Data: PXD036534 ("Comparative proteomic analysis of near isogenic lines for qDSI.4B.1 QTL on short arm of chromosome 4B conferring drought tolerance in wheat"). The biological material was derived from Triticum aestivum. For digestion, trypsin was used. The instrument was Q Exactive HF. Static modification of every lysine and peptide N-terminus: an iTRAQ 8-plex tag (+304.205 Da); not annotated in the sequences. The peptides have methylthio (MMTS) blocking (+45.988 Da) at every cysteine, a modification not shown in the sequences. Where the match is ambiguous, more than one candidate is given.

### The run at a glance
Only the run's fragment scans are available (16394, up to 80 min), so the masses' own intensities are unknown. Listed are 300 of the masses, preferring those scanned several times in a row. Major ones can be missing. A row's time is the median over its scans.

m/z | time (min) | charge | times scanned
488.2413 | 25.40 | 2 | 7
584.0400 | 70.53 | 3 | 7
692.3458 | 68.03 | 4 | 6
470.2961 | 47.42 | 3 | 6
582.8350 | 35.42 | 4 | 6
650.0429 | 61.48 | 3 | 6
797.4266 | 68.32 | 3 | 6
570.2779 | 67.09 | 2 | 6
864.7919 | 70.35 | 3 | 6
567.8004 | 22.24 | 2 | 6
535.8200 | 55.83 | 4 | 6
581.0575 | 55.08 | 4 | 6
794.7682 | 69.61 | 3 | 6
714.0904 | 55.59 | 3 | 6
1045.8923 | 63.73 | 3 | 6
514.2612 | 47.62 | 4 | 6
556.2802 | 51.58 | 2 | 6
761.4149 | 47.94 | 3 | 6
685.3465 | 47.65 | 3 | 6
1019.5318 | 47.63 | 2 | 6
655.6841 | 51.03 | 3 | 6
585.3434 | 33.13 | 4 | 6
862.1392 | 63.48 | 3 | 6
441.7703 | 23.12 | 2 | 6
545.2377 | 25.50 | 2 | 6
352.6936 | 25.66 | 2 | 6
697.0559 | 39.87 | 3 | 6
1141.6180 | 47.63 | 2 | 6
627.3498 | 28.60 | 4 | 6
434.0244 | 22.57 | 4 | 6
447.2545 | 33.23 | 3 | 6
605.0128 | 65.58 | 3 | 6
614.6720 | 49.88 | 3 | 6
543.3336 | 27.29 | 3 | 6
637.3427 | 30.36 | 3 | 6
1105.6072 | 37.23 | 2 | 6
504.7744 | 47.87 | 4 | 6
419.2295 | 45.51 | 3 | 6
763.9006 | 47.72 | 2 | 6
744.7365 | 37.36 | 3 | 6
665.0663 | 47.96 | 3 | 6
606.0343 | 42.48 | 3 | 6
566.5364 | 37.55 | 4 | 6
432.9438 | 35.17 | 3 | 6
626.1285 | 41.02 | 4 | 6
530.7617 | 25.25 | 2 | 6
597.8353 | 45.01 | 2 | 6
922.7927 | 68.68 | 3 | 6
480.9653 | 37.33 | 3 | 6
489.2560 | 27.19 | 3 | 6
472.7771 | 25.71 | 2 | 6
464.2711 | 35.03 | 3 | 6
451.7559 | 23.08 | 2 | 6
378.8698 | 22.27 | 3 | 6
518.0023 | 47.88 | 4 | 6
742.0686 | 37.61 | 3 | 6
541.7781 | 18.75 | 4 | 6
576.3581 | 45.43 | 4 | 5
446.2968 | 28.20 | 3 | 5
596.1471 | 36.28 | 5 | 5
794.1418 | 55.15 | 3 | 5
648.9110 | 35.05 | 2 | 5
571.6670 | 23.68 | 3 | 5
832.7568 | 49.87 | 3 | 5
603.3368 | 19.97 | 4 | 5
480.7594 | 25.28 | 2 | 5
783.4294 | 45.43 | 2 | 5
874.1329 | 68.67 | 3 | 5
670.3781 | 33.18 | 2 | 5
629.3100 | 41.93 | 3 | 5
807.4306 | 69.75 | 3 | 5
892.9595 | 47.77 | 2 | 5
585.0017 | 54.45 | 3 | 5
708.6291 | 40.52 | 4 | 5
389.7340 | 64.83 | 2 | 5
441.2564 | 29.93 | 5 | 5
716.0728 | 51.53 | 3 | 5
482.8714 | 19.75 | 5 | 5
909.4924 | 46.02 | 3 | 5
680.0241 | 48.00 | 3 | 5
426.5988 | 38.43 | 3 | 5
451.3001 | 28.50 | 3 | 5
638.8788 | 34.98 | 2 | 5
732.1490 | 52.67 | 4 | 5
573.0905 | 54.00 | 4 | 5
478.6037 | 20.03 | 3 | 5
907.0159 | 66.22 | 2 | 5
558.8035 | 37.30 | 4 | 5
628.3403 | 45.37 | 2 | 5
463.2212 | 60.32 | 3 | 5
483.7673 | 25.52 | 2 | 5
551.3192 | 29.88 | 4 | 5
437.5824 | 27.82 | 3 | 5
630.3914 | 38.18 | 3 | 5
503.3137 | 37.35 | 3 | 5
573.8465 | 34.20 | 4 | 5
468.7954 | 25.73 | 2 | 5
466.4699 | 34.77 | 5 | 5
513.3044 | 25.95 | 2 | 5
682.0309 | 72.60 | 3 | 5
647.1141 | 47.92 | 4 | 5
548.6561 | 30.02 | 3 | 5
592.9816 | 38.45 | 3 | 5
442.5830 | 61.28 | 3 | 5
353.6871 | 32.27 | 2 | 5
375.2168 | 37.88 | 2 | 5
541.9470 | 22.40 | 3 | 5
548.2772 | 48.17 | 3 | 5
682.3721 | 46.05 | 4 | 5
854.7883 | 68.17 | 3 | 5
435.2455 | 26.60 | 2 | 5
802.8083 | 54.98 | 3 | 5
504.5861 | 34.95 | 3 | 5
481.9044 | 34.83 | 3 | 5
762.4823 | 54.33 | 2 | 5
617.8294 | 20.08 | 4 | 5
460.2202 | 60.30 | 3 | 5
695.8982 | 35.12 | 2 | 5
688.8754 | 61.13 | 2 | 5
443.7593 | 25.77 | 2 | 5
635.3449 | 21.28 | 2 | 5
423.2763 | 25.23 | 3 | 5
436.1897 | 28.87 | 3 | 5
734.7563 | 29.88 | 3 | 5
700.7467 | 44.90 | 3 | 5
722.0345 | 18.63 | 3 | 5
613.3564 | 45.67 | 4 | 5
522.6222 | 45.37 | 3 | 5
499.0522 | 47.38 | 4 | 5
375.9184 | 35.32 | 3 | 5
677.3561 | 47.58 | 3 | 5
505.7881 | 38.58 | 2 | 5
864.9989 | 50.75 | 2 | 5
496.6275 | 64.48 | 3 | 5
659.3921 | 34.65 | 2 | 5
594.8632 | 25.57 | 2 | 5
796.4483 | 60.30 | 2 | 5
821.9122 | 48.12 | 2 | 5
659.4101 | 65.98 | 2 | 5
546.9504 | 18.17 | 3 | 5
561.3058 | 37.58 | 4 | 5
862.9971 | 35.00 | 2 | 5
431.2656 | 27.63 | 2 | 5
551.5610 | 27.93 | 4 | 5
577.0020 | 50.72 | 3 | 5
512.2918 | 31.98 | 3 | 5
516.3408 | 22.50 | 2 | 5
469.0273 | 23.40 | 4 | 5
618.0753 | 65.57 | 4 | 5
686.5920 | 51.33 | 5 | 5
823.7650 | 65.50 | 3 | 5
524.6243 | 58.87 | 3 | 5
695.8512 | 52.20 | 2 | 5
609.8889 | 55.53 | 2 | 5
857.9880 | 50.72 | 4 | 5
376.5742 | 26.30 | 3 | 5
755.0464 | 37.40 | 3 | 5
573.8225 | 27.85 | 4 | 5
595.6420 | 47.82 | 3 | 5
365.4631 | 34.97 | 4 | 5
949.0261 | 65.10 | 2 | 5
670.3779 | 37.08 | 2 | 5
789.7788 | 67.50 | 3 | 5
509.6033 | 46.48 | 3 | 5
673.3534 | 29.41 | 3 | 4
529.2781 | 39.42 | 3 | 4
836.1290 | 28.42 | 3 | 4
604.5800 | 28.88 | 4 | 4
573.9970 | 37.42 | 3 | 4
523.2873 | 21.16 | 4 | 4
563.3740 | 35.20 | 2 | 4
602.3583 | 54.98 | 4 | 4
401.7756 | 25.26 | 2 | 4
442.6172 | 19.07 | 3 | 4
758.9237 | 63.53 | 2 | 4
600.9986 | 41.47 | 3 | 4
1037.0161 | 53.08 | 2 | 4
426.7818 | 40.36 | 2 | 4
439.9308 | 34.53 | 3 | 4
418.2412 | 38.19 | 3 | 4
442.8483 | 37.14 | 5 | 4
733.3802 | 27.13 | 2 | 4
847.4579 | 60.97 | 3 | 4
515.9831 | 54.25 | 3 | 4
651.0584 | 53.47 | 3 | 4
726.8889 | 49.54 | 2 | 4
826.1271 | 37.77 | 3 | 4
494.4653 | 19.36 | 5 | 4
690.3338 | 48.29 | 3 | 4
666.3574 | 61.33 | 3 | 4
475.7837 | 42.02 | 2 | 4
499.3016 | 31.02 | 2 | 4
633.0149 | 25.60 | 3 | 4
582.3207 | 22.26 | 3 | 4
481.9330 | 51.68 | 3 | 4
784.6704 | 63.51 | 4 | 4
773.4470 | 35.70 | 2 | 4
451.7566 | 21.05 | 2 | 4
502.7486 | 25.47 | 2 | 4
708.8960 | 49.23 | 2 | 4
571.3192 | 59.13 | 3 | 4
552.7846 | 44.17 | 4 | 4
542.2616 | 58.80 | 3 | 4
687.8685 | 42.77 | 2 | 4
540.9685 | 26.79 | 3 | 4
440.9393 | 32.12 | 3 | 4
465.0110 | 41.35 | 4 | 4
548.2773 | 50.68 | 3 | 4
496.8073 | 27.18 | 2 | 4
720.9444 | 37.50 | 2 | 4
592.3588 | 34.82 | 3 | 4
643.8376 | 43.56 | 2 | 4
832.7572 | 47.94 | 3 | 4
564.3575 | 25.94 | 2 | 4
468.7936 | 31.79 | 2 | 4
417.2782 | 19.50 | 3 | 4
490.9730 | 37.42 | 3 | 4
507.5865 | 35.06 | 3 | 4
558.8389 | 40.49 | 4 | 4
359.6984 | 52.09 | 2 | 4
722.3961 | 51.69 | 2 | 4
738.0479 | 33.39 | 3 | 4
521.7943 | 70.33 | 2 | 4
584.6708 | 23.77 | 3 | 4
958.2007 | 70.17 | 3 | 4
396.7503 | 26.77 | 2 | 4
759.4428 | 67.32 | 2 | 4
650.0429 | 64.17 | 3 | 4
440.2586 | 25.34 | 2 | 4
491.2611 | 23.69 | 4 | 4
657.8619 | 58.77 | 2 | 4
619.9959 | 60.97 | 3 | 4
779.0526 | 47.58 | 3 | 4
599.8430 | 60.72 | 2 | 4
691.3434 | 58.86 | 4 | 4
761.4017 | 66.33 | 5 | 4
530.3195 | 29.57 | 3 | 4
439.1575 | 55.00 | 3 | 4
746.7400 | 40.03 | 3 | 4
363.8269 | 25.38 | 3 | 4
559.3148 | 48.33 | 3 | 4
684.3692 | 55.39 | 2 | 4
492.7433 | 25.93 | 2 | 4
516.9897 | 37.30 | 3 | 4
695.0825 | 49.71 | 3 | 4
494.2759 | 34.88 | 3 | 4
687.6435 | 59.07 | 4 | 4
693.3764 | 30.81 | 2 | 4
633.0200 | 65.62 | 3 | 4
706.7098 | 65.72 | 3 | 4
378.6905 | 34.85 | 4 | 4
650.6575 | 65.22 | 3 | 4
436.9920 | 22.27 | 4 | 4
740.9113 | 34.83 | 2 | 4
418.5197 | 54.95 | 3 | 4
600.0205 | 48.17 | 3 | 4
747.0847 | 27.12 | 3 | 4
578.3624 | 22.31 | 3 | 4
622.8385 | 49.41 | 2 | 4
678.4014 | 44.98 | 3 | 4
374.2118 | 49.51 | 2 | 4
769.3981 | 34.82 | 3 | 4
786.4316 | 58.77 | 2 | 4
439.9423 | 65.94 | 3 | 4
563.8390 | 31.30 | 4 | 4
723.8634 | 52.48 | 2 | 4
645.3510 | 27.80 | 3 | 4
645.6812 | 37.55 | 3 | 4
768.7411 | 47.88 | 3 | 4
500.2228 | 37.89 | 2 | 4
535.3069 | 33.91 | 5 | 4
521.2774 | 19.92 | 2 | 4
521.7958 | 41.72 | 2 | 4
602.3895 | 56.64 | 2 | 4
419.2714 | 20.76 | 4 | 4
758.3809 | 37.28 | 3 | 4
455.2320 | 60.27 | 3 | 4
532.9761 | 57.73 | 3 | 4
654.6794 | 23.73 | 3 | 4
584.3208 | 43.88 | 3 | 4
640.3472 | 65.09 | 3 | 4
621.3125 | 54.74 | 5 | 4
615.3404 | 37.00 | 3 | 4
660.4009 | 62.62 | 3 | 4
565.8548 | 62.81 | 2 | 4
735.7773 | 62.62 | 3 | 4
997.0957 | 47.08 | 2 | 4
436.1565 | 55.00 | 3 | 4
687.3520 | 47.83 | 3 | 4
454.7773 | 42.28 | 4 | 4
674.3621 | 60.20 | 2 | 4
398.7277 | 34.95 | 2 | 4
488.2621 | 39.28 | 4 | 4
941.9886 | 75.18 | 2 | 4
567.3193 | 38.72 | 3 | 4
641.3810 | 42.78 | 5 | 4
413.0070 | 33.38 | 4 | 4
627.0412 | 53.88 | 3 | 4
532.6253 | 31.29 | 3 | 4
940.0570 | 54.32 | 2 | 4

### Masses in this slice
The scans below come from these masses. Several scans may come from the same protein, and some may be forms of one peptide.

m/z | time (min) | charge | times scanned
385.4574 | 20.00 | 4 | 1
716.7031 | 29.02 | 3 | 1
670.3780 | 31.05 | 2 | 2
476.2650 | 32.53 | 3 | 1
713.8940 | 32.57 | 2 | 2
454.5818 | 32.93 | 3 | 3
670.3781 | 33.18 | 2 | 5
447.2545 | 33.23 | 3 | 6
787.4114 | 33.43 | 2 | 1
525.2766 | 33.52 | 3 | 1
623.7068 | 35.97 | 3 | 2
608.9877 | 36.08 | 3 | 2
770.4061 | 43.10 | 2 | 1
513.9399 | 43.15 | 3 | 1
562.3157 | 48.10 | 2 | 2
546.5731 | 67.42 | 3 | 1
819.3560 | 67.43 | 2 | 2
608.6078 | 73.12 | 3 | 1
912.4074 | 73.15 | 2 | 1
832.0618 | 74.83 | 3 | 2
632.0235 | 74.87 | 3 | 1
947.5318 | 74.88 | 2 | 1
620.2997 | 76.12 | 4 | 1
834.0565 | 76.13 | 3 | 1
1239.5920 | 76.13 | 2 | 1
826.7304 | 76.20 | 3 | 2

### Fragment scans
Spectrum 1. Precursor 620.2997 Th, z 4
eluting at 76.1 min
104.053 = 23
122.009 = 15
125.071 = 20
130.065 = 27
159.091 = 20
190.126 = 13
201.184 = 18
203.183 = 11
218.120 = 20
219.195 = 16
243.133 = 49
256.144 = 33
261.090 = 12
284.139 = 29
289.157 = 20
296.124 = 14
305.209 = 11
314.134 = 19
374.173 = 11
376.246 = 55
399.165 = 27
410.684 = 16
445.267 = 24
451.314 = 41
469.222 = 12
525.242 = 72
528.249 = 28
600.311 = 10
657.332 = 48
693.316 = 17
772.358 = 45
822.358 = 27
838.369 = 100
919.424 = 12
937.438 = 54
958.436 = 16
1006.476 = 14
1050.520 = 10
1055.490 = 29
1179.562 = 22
First choice: ACPTDVLEMIPWDGCK
How sure: very high
Competing matches: none found
What each peak is:
ion	m/z
b5	838.37
b2	525.24
b1	376.25
b6	937.44
int LE	243.13
y3	657.33
y4	772.36
y1	451.31
int PW-28	256.14
int PW	284.14
y6	1055.49
y6^2+	528.25
int PWD	399.17
immonium M	104.05
b8	1179.56
immonium W	159.09
int PTD	314.13
y5	958.44
int PTD-18	296.12
int EM	261.09
b6-18	919.42
int LEM	374.17
intact tag	305.21
b7	1050.52
y2	600.31

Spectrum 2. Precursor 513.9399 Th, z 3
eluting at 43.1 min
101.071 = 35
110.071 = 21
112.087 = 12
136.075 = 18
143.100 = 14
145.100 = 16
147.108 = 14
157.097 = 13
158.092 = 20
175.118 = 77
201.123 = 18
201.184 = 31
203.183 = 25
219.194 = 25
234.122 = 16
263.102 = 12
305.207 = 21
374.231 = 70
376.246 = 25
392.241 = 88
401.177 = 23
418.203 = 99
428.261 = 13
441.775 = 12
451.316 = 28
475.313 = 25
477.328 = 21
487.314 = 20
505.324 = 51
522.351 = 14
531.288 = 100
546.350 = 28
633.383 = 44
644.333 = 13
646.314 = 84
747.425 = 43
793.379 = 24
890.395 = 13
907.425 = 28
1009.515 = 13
First choice: SLQNFDIGGER
How sure: very high
Competing matches: none found
What each peak is:
ion	m/z
y5	531.29
y4	418.20
b1	392.24
y6	646.31
y1	175.12
b2	505.32
b3	633.38
b4	747.43
immonium Q	101.07
y8	907.43
y7	793.38
y4-17	401.18
a2	477.33
y1-17	158.09
b2-18	487.31
b6	1009.52
y8-17	890.40
immonium R-17	112.09
int FD	263.10

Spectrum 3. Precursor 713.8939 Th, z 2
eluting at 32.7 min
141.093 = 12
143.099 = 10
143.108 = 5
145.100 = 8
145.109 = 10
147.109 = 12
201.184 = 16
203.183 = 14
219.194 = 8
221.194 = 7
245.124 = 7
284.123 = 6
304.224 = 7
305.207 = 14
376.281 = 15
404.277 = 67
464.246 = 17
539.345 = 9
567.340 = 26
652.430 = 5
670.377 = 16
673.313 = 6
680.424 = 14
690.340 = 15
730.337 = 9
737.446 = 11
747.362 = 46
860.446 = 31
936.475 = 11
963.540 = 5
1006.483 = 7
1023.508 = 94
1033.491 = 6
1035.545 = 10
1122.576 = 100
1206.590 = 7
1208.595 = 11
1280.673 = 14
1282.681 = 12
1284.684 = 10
First choice: VYLGPETTRS
How sure: very high
Competing matches: none found
What each peak is:
ion	m/z
y9	1023.51
b1	404.28
y7	747.36
y8	860.45
b2	567.34
y4	464.25
y6	690.34
a1	376.28
b3	680.42
b4	737.45
y7-17	730.34
a2	539.35
y9-17	1006.48
y2-17	245.12
y6-17	673.31
int GPE	284.12
a3	652.43
b6	963.54

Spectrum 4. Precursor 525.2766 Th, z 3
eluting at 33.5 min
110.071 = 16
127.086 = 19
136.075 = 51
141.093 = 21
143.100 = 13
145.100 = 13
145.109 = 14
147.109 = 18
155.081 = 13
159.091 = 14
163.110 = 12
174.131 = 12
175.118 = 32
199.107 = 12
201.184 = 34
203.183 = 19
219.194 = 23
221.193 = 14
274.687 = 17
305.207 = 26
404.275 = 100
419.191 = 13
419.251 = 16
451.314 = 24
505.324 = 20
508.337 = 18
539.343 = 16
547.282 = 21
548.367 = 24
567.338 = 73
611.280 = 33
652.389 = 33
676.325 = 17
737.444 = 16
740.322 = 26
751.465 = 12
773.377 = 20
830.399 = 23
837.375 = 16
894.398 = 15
Relative to scan 3, this peptide measures about 147.03 Da heavier. Shared peaks include scan 3's b1, b2 and b4. Shifted by that mass: scan 3's y4 to 611.28 (y5 here), y6 to 837.38 (y7 here), y7 to 894.40 (y8 here).
First choice: VYLGPETTRSM(ox)
How sure: very high
Competing matches: none found
What each peak is:
ion	m/z
b1	404.28
b2	567.34
immonium Y	136.08
y5	611.28
y6	740.32
y8-64	830.40
y5-64	547.28
y7-64	773.38
y6-64	676.33
y7	837.38
a2	539.34
b4	737.44
y8	894.40
y7^2+	419.19

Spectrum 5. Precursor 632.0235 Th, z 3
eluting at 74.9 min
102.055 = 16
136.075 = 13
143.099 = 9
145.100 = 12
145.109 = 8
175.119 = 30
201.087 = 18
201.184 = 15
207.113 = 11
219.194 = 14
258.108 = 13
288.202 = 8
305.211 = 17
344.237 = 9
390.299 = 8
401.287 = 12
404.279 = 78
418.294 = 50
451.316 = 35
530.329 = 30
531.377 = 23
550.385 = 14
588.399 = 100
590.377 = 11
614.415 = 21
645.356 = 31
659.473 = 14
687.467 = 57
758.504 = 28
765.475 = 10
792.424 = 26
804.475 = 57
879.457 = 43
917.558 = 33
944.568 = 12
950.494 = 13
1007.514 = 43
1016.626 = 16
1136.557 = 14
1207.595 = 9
First choice: LLGVAEGASFDEILR
How sure: very high
Competing matches: none found
What each peak is:
ion	m/z
b3	588.40
b4	687.47
b1	418.29
y7	879.46
y9	1007.51
y5	645.36
y4	530.33
y1	175.12
b5	758.50
y6	792.42
b2	531.38
int AE	201.09
intact tag	305.21
immonium E	102.06
y10	1136.56
a4	659.47
y8	950.49
int AEG	258.11
b7	944.57
y3	401.29
y11	1207.60
y2	288.20
a1	390.30

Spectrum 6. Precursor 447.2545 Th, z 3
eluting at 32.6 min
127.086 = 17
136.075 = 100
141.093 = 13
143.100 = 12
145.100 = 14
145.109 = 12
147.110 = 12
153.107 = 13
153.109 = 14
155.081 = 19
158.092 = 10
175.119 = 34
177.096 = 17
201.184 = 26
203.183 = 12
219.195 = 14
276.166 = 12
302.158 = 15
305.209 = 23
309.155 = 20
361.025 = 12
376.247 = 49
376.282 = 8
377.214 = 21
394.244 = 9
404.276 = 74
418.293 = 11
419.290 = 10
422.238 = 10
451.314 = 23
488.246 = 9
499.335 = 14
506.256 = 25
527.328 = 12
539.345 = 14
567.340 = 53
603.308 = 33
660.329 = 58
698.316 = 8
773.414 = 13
Compared with scan 3, the neutral mass is about 87.03 Da lighter. The peaks in common include scan 3's b1 and b2. Moved by the same mass: scan 3's y4 to 377.21 (y3 here), y6 to 603.31 (y5 here), y7 to 660.33 (y6 here), y8 to 773.41 (y7 here).
First choice: VYLGPETTR
How sure: very high
Competing matches: none found
What each peak is:
ion	m/z
immonium Y	136.08
b1	404.28
y6	660.33
b2	567.34
y1	175.12
y5	603.31
y4	506.26
y3	377.21
int GP	155.08
int GP-28	127.09
y5^2+	302.16
a2	539.35
y7	773.41
y2	276.17
y1-17	158.09
y4-18	488.25
a1	376.28

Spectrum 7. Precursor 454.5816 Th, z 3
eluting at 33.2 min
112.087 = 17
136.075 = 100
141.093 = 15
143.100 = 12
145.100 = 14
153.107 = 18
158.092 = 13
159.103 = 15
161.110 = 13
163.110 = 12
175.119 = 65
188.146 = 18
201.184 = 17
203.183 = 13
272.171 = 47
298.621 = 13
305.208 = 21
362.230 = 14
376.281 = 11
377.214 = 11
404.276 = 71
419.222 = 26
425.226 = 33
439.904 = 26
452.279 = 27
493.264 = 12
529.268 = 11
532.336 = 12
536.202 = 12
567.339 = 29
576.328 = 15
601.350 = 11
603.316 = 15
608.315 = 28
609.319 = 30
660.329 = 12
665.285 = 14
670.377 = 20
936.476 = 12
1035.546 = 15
First choice: no reliable match

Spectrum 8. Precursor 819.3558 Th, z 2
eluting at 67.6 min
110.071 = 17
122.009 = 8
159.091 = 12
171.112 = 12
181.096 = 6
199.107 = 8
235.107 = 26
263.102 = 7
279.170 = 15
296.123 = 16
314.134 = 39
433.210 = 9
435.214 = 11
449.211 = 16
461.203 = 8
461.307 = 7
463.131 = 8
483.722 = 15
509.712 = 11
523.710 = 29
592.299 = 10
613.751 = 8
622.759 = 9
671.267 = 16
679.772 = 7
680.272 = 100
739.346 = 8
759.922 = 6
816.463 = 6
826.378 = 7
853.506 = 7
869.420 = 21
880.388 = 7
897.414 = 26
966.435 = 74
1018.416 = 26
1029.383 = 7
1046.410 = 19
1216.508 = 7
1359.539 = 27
First choice: RCESACPTDFL
How sure: very high
Competing matches: none found
What each peak is:
ion	m/z
b9^2+	680.27
int PTD	314.13
b6^2+	523.71
b9	1359.54
int DF-28	235.11
b5	897.41
a6	1018.42
a5	869.42
b6	1046.41
int PTD-18	296.12
b5^2+	449.21
b9-18^2+	671.27
y2	279.17
int PT-28	171.11
y5	592.30
b8^2+	622.76
b8-18^2+	613.75
b3	739.35
int PT	199.11
int PTDF	461.20
int CPTD	463.13
b4	826.38
int DF	263.10
b1	461.31
b6-17	1029.38
b5-17	880.39
int PT-18	181.10

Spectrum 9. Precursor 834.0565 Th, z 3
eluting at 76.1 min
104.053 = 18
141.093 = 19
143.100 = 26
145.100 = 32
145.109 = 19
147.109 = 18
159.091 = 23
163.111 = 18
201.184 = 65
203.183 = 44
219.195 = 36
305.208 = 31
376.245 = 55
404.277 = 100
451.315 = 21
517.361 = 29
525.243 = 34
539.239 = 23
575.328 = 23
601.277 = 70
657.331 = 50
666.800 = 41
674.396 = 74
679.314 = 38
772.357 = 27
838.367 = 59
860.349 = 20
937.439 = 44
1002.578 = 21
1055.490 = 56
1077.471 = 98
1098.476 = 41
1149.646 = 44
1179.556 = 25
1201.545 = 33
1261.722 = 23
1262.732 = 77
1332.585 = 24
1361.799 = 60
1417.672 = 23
Compared with scan 1, this peptide measures about 21.98 Da heavier. Recurring here: that scan's b1, b2, b5, b6, y1, y3, y4 and y6. Moved by the same mass: scan 1's b8 to 1201.55.
First choice: ACPTDVLEMIPWDGCK with a sodium ion in place of a proton (+21.982 Da) (unlocalised)
How sure: high
Competing matches: none found
What each peak is:
ion	m/z
b5	838.37
y6	1055.49
b1	376.25
y3	657.33
b6	937.44
b2	525.24
b8	1201.55
intact tag	305.21
y4	772.36
b9	1332.59
immonium W	159.09
y1	451.32
immonium M	104.05

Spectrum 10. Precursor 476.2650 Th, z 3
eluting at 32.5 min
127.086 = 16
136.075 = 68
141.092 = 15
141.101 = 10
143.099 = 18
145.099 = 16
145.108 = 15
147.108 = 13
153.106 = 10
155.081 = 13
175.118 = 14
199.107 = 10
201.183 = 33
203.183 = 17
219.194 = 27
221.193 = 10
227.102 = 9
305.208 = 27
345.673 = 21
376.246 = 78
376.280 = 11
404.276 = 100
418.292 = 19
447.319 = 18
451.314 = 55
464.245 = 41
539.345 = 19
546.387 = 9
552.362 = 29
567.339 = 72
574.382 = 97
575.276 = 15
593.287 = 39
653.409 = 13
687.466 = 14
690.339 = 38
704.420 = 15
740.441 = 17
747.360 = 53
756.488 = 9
Same neutral mass as scan 3, at another charge and at about the same time. Recurring here: that scan's b1, b2, y4, y6 and y7.
First choice: VYLGPETTRS
How sure: very high
Competing matches: none found
What each peak is:
ion	m/z
b1	404.28
b2	567.34
immonium Y	136.08
y7	747.36
y4	464.25
y5	593.29
y6	690.34
y6^2+	345.67
a2	539.35
int GP-28	127.09
y5-18	575.28
int GP	155.08
int PE-28	199.11
int PE	227.10

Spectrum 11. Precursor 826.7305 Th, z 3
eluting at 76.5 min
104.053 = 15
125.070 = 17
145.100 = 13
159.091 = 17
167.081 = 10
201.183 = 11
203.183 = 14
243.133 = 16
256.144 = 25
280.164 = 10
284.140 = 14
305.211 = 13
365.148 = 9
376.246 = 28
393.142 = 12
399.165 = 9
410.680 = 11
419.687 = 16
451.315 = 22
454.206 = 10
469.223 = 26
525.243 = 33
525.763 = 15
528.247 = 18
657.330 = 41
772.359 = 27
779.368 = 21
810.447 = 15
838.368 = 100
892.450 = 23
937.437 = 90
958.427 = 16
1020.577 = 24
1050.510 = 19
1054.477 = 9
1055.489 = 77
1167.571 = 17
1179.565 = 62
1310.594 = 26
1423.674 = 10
The same neutral mass as scan 1, in a different charge state and at about the same time. Recurring here: scan 1's b7, b8, y1, y3, y4, y5, y6 and y6^2+.
First choice: ACPTDVLEMIPWDGCK
How sure: very high
Competing matches: none found
What each peak is:
ion	m/z
b5	838.37
b6	937.44
y6	1055.49
b8	1179.57
y3	657.33
b2	525.24
b1	376.25
y4	772.36
b9	1310.59
int PW-28	256.14
y1	451.32
b7	1050.51
y6^2+	528.25
immonium W	159.09
y5	958.43
int LE	243.13
immonium M	104.05
int PW	284.14
intact tag	305.21
b10	1423.67
int PWD	399.17

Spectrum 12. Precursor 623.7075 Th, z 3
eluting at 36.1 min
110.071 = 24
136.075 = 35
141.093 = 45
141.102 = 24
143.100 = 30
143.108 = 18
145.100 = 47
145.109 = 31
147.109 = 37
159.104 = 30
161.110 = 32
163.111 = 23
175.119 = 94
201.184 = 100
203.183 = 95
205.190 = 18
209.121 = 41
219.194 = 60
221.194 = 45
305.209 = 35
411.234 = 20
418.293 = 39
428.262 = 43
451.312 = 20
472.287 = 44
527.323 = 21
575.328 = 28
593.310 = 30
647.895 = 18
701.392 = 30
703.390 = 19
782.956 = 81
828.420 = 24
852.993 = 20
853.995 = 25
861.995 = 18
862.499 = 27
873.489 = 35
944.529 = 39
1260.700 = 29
First choice: STKAGLQFPVGR
How sure: very high
Competing matches: none found
What each peak is:
ion	m/z
y1	175.12
y4	428.26
y9	944.53
y8	873.49
intact tag	305.21
y5	575.33
b5^2+	527.32
y4-17	411.23
y6	703.39
b7^2+	647.90

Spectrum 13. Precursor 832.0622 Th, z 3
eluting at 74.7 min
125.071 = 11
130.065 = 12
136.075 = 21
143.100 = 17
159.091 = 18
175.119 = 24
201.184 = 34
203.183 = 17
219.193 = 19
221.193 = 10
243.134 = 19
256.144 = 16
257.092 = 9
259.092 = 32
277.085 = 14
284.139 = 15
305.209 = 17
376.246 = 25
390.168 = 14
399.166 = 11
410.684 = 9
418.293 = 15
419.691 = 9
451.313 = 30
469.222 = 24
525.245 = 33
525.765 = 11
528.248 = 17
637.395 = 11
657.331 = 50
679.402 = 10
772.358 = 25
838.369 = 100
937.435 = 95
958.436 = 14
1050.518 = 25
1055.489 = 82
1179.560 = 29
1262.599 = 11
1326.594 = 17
Compared with scan 1, this peptide measures about 16.00 Da heavier. Recurring here: that scan's b7, b8, y1, y3, y4, y5, y6 and y6^2+.
First choice: ACPTDVLEM(ox)IPWDGCK
How sure: very high
Competing matches: none found
What each peak is:
ion	m/z
b5	838.37
b6	937.44
y6	1055.49
y3	657.33
b2	525.25
y1	451.31
b8	1179.56
y4	772.36
b1	376.25
b7	1050.52
int LE	243.13
immonium W	159.09
b9	1326.59
y6^2+	528.25
intact tag	305.21
int PW-28	256.14
int PW	284.14
y5	958.44
int EM(ox)	277.09
int LEM(ox)	390.17
int PWD	399.17
b9-64	1262.60

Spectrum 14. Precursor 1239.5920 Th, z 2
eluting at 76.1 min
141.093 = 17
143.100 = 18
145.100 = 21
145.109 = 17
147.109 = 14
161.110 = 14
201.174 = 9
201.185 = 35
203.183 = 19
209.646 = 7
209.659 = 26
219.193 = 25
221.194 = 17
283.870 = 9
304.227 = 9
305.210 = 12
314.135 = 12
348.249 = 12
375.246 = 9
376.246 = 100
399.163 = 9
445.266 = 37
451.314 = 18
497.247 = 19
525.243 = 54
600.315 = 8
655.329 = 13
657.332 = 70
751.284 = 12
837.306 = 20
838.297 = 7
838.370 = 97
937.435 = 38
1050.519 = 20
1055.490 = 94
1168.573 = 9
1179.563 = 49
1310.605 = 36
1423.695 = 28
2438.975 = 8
The same neutral mass as scan 11, in a different charge state and at about the same time. The peaks in common include that scan's b6, b7, b8, b9, b10, y1, y3 and y6.
First choice: ACPTDVLEMIPWDGCK
How sure: very high
Competing matches: none found
What each peak is:
ion	m/z
b1	376.25
b5	838.37
y6	1055.49
y3	657.33
b2	525.24
b8	1179.56
b6	937.44
b9	1310.61
b10	1423.70
b7	1050.52
a2	497.25
y1	451.31
int PTDVLE	655.33
a1	348.25
int PTD	314.14
intact tag	305.21
y7	1168.57
int PWD	399.16
y2	600.32

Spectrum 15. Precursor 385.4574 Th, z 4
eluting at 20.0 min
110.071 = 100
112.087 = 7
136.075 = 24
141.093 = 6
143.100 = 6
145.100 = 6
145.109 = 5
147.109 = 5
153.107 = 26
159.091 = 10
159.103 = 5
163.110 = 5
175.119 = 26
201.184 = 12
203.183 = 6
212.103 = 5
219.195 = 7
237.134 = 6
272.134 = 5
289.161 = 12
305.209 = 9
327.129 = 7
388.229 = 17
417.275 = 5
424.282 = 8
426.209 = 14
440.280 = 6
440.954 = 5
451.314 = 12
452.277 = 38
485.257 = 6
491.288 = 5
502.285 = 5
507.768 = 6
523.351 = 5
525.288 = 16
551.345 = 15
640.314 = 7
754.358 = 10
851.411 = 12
First choice: FVHPNDHVNR
How sure: very high
Competing matches: none found
What each peak is:
ion	m/z
immonium H	110.07
b1	452.28
y1	175.12
y3	388.23
y4	525.29
b2	551.35
y7^2+	426.21
y7	851.41
y2	289.16
y6	754.36
a1	424.28
int PND	327.13
y5	640.31
immonium R-17	112.09
b6^2+	507.77
int VH	237.13
y2-17	272.13
a2	523.35
int PN	212.10

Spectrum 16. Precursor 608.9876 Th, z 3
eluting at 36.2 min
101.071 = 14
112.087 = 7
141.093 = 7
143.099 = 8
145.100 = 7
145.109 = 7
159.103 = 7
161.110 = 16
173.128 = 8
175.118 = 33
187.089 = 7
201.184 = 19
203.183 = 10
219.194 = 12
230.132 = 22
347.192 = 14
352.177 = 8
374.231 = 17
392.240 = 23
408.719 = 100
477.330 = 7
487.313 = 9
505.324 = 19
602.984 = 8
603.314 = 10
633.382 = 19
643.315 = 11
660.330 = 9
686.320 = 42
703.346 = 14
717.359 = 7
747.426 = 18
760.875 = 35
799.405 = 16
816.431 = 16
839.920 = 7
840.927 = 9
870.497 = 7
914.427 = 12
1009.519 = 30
Compared with scan 2, this peptide measures about 285.14 Da heavier. The peaks in common include that scan's b1, b2, b3, b4, b6 and y1. Shifted by that mass: scan 2's y4 to 703.35 (y6 here), y5 to 816.43 (y7 here).
First choice: SLQNFDIGGERER
How sure: very high
Competing matches: none found
What each peak is:
ion	m/z
y7^2+	408.72
y6-17	686.32
y1	175.12
b6	1009.52
b1	392.24
b3	633.38
b2	505.32
b4	747.43
y7	816.43
y7-17	799.41
y6	703.35
immonium Q	101.07
y8-17	914.43
p-17^3+	603.31
b2-18	487.31
y6^2+	352.18
p-18^3+	602.98
immonium R-17	112.09
a2	477.33
y12^2+	717.36

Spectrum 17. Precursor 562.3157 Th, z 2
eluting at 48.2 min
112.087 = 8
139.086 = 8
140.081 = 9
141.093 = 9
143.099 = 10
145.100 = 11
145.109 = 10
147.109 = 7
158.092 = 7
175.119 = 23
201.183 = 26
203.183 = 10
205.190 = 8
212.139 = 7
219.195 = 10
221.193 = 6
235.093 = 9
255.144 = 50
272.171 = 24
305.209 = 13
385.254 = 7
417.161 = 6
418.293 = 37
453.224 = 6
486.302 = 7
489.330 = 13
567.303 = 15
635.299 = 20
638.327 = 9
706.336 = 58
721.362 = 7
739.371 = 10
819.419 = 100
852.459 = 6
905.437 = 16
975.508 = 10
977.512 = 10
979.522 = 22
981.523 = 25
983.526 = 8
First choice: IACTLPR
How sure: very high
Competing matches: none found
What each peak is:
ion	m/z
y6	706.34
y2-17	255.14
b1	418.29
y2	272.17
y1	175.12
y5	635.30
b2	489.33
intact tag	305.21
b4	739.37
b3	638.33
immonium R-17	112.09
y3	385.25
b4-18	721.36
y4	486.30
y1-17	158.09
b5	852.46

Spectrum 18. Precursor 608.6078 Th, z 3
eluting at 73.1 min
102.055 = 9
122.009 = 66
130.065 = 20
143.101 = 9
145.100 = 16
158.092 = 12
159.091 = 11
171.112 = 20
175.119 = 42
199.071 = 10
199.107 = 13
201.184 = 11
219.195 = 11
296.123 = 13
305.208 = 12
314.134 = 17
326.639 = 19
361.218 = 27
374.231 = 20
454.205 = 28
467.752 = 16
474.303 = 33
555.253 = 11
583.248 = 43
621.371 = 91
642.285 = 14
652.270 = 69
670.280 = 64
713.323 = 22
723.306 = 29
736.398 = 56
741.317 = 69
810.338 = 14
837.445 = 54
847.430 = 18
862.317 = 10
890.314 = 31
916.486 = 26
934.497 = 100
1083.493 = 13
First choice: CESACPTDFLSVR
How sure: very high
Competing matches: none found
What each peak is:
ion	m/z
y8	934.50
y5	621.37
b4	741.32
b3-18	652.27
b3	670.28
y6	736.40
y7	837.45
b2	583.25
y1	175.12
y4	474.30
b5	890.31
b4-18	723.31
b1	454.21
y3	361.22
y8-18	916.49
a4	713.32
int PT-28	171.11
int PTD	314.13
y8^2+	467.75
a3	642.29
int PTD-18	296.12
y9	1083.49
int PT	199.11
y1-17	158.09
a2	555.25
a5	862.32
immonium E	102.06

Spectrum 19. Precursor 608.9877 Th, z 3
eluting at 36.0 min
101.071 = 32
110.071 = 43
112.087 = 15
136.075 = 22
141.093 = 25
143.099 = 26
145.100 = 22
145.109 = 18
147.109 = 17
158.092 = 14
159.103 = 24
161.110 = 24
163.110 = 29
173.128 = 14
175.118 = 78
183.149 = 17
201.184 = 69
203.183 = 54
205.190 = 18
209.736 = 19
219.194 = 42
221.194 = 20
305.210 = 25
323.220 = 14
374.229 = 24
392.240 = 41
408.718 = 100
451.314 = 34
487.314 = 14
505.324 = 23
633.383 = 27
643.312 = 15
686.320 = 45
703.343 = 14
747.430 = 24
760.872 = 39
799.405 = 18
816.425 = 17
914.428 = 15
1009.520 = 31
Same precursor as scan 16 and at about the same time. Recurring here: scan 16's b2, b3, b4, b6, y1, y6, y7 and y7^2+.
First choice: SLQNFDIGGERER
How sure: very high
Competing matches: none found
What each peak is:
ion	m/z
y7^2+	408.72
y1	175.12
y6-17	686.32
b1	392.24
immonium Q	101.07
b6	1009.52
b3	633.38
intact tag	305.21
b4	747.43
b2	505.32
y7-17	799.41
y7	816.43
y8-17	914.43
immonium R-17	112.09
y1-17	158.09
b2-18	487.31
y6	703.34

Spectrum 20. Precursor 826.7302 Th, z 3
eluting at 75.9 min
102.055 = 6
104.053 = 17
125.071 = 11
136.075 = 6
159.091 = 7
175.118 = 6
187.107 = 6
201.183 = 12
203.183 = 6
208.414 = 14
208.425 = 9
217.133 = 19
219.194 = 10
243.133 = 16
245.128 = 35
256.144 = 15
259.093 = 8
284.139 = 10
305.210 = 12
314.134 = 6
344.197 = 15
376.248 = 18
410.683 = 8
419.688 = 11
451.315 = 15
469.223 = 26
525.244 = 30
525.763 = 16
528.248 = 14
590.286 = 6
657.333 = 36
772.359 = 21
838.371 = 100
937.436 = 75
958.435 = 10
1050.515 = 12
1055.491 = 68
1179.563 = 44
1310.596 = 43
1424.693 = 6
The same neutral mass as scan 14, at another charge and at about the same time. Recurring here: scan 14's b5, b6, b7, b8, b9, y1, y3 and y6.
First choice: ACPTDVLEMIPWDGCK
How sure: very high
Competing matches: none found
What each peak is:
ion	m/z
b5	838.37
b6	937.44
y6	1055.49
b8	1179.56
b9	1310.60
y3	657.33
b2	525.24
y4	772.36
b1	376.25
immonium M	104.05
int LE	243.13
int PW-28	256.14
y1	451.32
y6^2+	528.25
b7	1050.52
intact tag	305.21
int PW	284.14
y5	958.44
immonium W	159.09
int PTD	314.13
immonium E	102.06

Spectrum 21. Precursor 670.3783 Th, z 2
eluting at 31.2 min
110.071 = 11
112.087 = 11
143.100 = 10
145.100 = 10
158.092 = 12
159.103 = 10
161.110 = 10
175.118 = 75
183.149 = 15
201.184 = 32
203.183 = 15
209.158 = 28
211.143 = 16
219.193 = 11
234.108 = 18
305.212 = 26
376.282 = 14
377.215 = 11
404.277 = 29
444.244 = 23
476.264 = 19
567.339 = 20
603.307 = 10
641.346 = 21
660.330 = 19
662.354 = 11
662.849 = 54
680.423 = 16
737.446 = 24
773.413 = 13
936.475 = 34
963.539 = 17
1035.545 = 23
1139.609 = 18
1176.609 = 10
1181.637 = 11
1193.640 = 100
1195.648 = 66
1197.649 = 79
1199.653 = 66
The same neutral mass as scan 6, in a different charge state. Recurring here: scan 6's b1, b2, y1, y3, y5, y6 and y7.
First choice: VYLGPETTR
How sure: very high
Competing matches: none found
What each peak is:
ion	m/z
y1	175.12
y8	936.48
b1	404.28
intact tag	305.21
b4	737.45
b2	567.34
y6	660.33
b6	963.54
b3	680.42
a1	376.28
y7	773.41
y1-17	158.09
immonium R-17	112.09
y3	377.22
y5	603.31

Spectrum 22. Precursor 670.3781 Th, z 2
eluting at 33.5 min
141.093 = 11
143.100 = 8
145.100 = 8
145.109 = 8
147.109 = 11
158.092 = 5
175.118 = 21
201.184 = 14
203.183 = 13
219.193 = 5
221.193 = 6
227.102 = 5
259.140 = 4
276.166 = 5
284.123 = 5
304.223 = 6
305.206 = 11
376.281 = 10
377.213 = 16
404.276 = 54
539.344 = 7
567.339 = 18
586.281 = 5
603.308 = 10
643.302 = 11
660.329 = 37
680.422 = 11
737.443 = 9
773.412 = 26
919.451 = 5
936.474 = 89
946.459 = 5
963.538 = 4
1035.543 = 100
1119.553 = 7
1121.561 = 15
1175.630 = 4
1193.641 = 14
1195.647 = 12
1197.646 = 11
Same neutral mass as scan 6, at another charge. The peaks in common include that scan's b1, b2, y1, y2, y3, y5, y6 and y7.
First choice: VYLGPETTR
How sure: very high
Competing matches: none found
What each peak is:
ion	m/z
y8	936.47
b1	404.28
y6	660.33
y7	773.41
y1	175.12
b2	567.34
y3	377.21
y6-17	643.30
b3	680.42
y5	603.31
a1	376.28
b4	737.44
a2	539.34
y8-17	919.45
int PE	227.10
y1-17	158.09
y5-17	586.28
y2	276.17
int GPE	284.12
b6	963.54
y2-17	259.14

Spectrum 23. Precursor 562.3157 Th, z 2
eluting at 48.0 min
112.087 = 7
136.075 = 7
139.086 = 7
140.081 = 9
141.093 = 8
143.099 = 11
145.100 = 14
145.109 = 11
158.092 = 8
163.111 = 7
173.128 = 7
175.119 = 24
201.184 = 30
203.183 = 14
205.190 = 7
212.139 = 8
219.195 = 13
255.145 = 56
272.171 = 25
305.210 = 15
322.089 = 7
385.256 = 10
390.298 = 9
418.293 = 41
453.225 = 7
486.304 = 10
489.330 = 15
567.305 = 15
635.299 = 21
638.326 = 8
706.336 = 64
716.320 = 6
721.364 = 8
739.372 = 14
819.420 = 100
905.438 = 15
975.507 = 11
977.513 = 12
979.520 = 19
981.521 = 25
Same precursor as scan 17 and at about the same time. The peaks in common include scan 17's b3, b4, y1, y2, y3, y4, y5 and y6.
First choice: IACTLPR
How sure: very high
Competing matches: none found
What each peak is:
ion	m/z
y6	706.34
y2-17	255.15
b1	418.29
y2	272.17
y1	175.12
y5	635.30
b2	489.33
intact tag	305.21
b4	739.37
y4	486.30
y3	385.26
a1	390.30
y1-17	158.09
b4-18	721.36
b3	638.33
immonium R-17	112.09
int ACT	322.09

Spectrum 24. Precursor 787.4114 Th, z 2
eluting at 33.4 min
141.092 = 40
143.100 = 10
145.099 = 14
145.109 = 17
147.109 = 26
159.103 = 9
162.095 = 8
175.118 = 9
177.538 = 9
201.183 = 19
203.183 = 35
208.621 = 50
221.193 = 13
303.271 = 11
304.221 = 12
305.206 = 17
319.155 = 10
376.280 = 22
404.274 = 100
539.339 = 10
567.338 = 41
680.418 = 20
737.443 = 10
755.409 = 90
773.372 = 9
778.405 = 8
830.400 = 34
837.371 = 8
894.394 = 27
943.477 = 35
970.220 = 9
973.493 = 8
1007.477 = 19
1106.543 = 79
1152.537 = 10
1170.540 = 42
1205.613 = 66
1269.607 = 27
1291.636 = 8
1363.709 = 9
Same neutral mass as scan 4, in a different charge state and at about the same time. Recurring here: that scan's b1, b2, b4, y7 and y8.
First choice: VYLGPETTRSM(ox)
How sure: low
Competing matches: none found
What each peak is:
ion	m/z
b1	404.27
p-64^2+	755.41
y10-64	1106.54
y10	1170.54
b2	567.34
y9-64	943.48
y8	894.39
a1	376.28
b3	680.42
y9	1007.48
y10-18	1152.54
a2	539.34
b4	737.44
y7-64	773.37
p-18^2+	778.41
y7	837.37

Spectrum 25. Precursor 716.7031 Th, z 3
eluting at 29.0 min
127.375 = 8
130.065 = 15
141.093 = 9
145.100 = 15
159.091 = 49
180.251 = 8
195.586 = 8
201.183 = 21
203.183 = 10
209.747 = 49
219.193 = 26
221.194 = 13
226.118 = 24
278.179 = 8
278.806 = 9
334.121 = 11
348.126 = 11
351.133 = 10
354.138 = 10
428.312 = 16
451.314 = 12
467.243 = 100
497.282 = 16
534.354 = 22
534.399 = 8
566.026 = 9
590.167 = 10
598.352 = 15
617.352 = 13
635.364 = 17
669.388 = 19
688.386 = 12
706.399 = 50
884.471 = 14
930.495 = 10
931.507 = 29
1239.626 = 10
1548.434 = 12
First choice: TAGTAPQWM(ox)QSAM(ox)K
How sure: high
Competing matches: none found
What each peak is:
ion	m/z
b5	706.40
immonium W	159.09
b7	931.51
y2-64	534.35
y3	669.39
b4	635.36
y2	598.35
y5	884.47
b4-18	617.35
b5-18	688.39
y1	451.31

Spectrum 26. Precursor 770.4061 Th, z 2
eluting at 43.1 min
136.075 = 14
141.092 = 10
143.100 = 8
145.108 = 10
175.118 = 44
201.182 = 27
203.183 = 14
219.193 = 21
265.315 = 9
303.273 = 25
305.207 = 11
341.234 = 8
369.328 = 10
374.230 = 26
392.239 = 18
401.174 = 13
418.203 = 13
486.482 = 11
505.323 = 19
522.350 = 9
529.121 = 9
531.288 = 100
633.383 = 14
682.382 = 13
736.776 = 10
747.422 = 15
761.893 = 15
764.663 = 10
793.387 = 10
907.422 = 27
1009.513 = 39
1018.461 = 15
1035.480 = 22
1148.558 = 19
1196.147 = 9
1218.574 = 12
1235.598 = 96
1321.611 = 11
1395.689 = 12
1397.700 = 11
Same neutral mass as scan 2, in a different charge state and at about the same time. Shared peaks include that scan's b3, b4, b6, y1, y4, y5, y7 and y8.
First choice: SLQNFDIGGER
How sure: very high
Competing matches: none found
What each peak is:
ion	m/z
y5	531.29
y1	175.12
b6	1009.51
y8	907.42
y9	1035.48
b2	505.32
y10	1148.56
b1	392.24
p-17^2+	761.89
b4	747.42
y9-17	1018.46
b3	633.38
y4	418.20
y4-17	401.17
y7	793.39

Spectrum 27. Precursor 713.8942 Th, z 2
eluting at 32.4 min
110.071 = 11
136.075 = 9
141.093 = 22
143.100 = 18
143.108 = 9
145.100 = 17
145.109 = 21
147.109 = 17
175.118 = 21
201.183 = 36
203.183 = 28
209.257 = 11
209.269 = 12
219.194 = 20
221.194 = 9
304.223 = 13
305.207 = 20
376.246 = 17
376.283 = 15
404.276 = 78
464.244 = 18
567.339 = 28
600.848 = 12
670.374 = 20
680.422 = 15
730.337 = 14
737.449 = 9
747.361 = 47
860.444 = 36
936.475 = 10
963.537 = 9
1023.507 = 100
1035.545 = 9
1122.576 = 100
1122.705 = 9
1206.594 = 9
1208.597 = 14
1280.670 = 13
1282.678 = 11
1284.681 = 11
Same precursor as scan 3 and at about the same time. Shared peaks include that scan's b2, b3, b4, b6, y4, y7, y8 and y9.
First choice: VYLGPETTRS
How sure: very high
Competing matches: none found
What each peak is:
ion	m/z
y9	1023.51
b1	404.28
y7	747.36
y8	860.44
b2	567.34
y4	464.24
b3	680.42
a1	376.28
y7-17	730.34
immonium Y	136.08
b6	963.54
b4	737.45

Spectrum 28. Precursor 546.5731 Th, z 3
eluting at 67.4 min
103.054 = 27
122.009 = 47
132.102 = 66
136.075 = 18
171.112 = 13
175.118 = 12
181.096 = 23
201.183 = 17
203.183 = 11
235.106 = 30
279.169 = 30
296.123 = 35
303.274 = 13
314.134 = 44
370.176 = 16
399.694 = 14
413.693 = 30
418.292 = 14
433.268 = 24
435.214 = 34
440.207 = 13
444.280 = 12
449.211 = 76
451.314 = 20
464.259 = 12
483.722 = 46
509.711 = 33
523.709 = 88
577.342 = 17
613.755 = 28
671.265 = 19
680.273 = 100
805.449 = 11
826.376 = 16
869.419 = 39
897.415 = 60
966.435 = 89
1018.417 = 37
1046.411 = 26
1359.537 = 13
Same neutral mass as scan 8, at another charge and at about the same time. Shared peaks include that scan's b4, b5, b5^2+, b6, b6^2+, b9, b9^2+ and y2.
First choice: RCESACPTDFL
How sure: very high
Competing matches: none found
What each peak is:
ion	m/z
b9^2+	680.27
b6^2+	523.71
b5^2+	449.21
y1	132.10
b5	897.42
int PTD	314.13
a5	869.42
a6	1018.42
int PTD-18	296.12
b4^2+	413.69
y2	279.17
b8-18^2+	613.76
b6	1046.41
b9-18^2+	671.27
b4	826.38
b3^2+	370.18
b5-18^2+	440.21
b9	1359.54

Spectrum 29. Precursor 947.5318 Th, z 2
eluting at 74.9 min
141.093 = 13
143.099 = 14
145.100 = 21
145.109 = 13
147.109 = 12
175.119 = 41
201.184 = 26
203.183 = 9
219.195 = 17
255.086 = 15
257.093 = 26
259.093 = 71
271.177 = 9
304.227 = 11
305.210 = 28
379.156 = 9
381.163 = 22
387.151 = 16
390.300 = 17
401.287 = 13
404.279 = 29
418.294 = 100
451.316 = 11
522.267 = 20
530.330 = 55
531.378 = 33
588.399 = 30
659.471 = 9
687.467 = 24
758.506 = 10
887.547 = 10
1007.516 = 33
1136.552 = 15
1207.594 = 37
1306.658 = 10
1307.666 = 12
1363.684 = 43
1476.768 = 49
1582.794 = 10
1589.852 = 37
The same neutral mass as scan 5, in a different charge state and at about the same time. The peaks in common include that scan's b4, b5, y1, y3, y4, y9, y10 and y11.
First choice: LLGVAEGASFDEILR
How sure: very high
Competing matches: none found
What each peak is:
ion	m/z
b1	418.29
y4	530.33
y14	1476.77
y13	1363.68
y1	175.12
y11	1207.59
b2	531.38
y9	1007.52
b3	588.40
intact tag	305.21
b4	687.47
a1	390.30
y10	1136.55
y3	401.29
y12 isotope	1307.67
y12	1306.66
b5	758.51
b6	887.55
a4	659.47
y2-17	271.18

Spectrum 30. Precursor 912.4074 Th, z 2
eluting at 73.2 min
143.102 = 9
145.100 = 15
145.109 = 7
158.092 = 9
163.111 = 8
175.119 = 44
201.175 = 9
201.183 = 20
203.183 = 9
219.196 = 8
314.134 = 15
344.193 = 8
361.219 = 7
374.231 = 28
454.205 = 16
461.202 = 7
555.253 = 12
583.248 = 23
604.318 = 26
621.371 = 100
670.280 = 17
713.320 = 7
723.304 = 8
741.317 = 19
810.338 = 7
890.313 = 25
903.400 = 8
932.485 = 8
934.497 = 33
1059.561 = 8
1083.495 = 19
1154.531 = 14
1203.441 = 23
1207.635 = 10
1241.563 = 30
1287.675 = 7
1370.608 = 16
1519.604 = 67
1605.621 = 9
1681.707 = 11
The same neutral mass as scan 18, in a different charge state and at about the same time. The peaks in common include scan 18's b3, b4, b5, y1, y3, y5, y8 and y9.
First choice: CESACPTDFLSVR
How sure: very high
Competing matches: none found
What each peak is:
ion	m/z
y5	621.37
y1	175.12
y8	934.50
y11	1241.56
b5	890.31
b2	583.25
b8	1203.44
y9	1083.50
b4	741.32
b3	670.28
y12	1370.61
b1	454.21
int PTD	314.13
y10	1154.53
a2	555.25
y1-17	158.09
p-18^2+	903.40
y3-17	344.19
b4-18	723.30
y3	361.22
int PTDF	461.20
a4	713.32

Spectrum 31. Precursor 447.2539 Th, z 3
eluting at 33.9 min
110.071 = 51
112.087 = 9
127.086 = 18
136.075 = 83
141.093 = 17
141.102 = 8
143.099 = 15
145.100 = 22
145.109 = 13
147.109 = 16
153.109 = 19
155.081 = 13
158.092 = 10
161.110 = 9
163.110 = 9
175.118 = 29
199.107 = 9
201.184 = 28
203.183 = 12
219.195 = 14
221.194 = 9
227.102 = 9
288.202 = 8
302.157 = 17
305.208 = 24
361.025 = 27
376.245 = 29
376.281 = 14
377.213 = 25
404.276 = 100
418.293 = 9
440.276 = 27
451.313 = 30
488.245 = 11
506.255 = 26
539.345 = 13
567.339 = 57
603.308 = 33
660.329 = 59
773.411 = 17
Same neutral mass as scan 22, at another charge and at about the same time. The peaks in common include that scan's b1, b2, y1, y3, y5, y6 and y7.
First choice: VYLGPETTR
How sure: very high
Competing matches: none found
What each peak is:
ion	m/z
b1	404.28
immonium Y	136.08
y6	660.33
b2	567.34
y5	603.31
y1	175.12
y4	506.26
y3	377.21
int GP-28	127.09
y7	773.41
y5^2+	302.16
a1	376.28
a2	539.35
int GP	155.08
y4-18	488.25
y1-17	158.09
int PE-28	199.11
immonium R-17	112.09
int PE	227.10

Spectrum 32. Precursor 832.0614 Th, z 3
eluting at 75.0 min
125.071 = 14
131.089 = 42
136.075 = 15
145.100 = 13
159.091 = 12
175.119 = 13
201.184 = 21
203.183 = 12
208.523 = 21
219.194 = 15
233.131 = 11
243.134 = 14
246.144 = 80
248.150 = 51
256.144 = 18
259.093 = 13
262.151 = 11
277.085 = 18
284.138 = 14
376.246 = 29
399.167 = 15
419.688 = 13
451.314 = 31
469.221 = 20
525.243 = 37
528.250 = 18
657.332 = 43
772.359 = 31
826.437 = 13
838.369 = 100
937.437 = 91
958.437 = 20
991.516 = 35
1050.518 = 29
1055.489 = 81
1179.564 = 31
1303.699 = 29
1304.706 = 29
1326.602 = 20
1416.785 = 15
The same precursor as scan 13 and at about the same time. The peaks in common include scan 13's b8, b9, y1, y3, y4, y5, y6 and y6^2+.
First choice: ACPTDVLEM(ox)IPWDGCK
How sure: very high
Competing matches: none found
What each peak is:
ion	m/z
b5	838.37
b6	937.44
y6	1055.49
y3	657.33
b2	525.24
b8	1179.56
y1	451.31
y4	772.36
b1	376.25
b7	1050.52
b9	1326.60
y5	958.44
int PW-28	256.14
y6^2+	528.25
int EM(ox)	277.09
int PWD	399.17
int PW	284.14
int LE	243.13
immonium W	159.09

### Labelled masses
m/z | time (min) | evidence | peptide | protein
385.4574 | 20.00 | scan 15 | FVHPNDHVNR | fumarate hydratase (A0A9R1GK83)
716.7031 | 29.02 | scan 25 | TAGTAPQWM(ox)QSAM(ox)K | Uncharacterized protein (A0A3B6IYF9)
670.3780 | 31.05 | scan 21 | VYLGPETTR | psaC
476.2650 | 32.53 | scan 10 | VYLGPETTRS | psaC
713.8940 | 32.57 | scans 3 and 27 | VYLGPETTRS | psaC
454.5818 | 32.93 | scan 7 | unknown | -
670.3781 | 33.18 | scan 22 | VYLGPETTR | psaC
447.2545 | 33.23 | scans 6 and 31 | VYLGPETTR | psaC
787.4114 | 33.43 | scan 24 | VYLGPETTRSM(ox) (uncertain) | psaC, if the peptide is right
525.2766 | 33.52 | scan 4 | VYLGPETTRSM(ox) | psaC
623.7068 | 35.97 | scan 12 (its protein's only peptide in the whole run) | STKAGLQFPVGR | Histone H2A (A0A9R1JR23) (rests on one peptide)
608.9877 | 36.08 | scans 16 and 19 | SLQNFDIGGERER | fumarate hydratase (A0A9R1GK83)
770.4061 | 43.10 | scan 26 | SLQNFDIGGER | fumarate hydratase (A0A9R1GK83)
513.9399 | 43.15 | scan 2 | SLQNFDIGGER | fumarate hydratase (A0A9R1GK83)
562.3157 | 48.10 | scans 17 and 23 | IACTLPR | fumarate hydratase (A0A9R1GK83)
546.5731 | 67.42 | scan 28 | RCESACPTDFL | psaC
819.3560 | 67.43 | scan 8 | RCESACPTDFL | psaC
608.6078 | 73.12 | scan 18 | CESACPTDFLSVR | psaC
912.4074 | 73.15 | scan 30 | CESACPTDFLSVR | psaC
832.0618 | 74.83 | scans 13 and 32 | ACPTDVLEM(ox)IPWDGCK | psaC
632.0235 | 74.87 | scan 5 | LLGVAEGASFDEILR | Uncharacterized protein (A0A3B6IYF9)
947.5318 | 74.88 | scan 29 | LLGVAEGASFDEILR | Uncharacterized protein (A0A3B6IYF9)
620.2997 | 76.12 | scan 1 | ACPTDVLEMIPWDGCK | psaC
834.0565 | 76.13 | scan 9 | ACPTDVLEMIPWDGCK and a sodium ion in place of a proton (+21.982 Da), position not fixed by the fragments | psaC
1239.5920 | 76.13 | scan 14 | ACPTDVLEMIPWDGCK | psaC
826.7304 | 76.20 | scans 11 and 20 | ACPTDVLEMIPWDGCK | psaC

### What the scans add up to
- Scans 1, 3, 4, 6, 8, 9, 10, 11, 13, 14, 18, 20, 21, 22, 27, 28, 30, 31 and 32: 6 peptides of Photosystem I iron-sulfur center (psaC, P69415). These scans cover residues 20-35 and 53-77 of its 81 residues. Scan 24 may belong here too.
- Scans 2, 15, 16, 17, 19, 23 and 26: 4 peptides of fumarate hydratase (CFC21_052167, A0A9R1GK83). These scans cover residues 59-71, 157-166 and 245-251 of its 494 residues.
- Scans 5, 25 and 29: 2 peptides of Uncharacterized protein (LOC123093684, A0A3B6IYF9). These scans cover residues 71-85 and 139-152 of its 279 residues.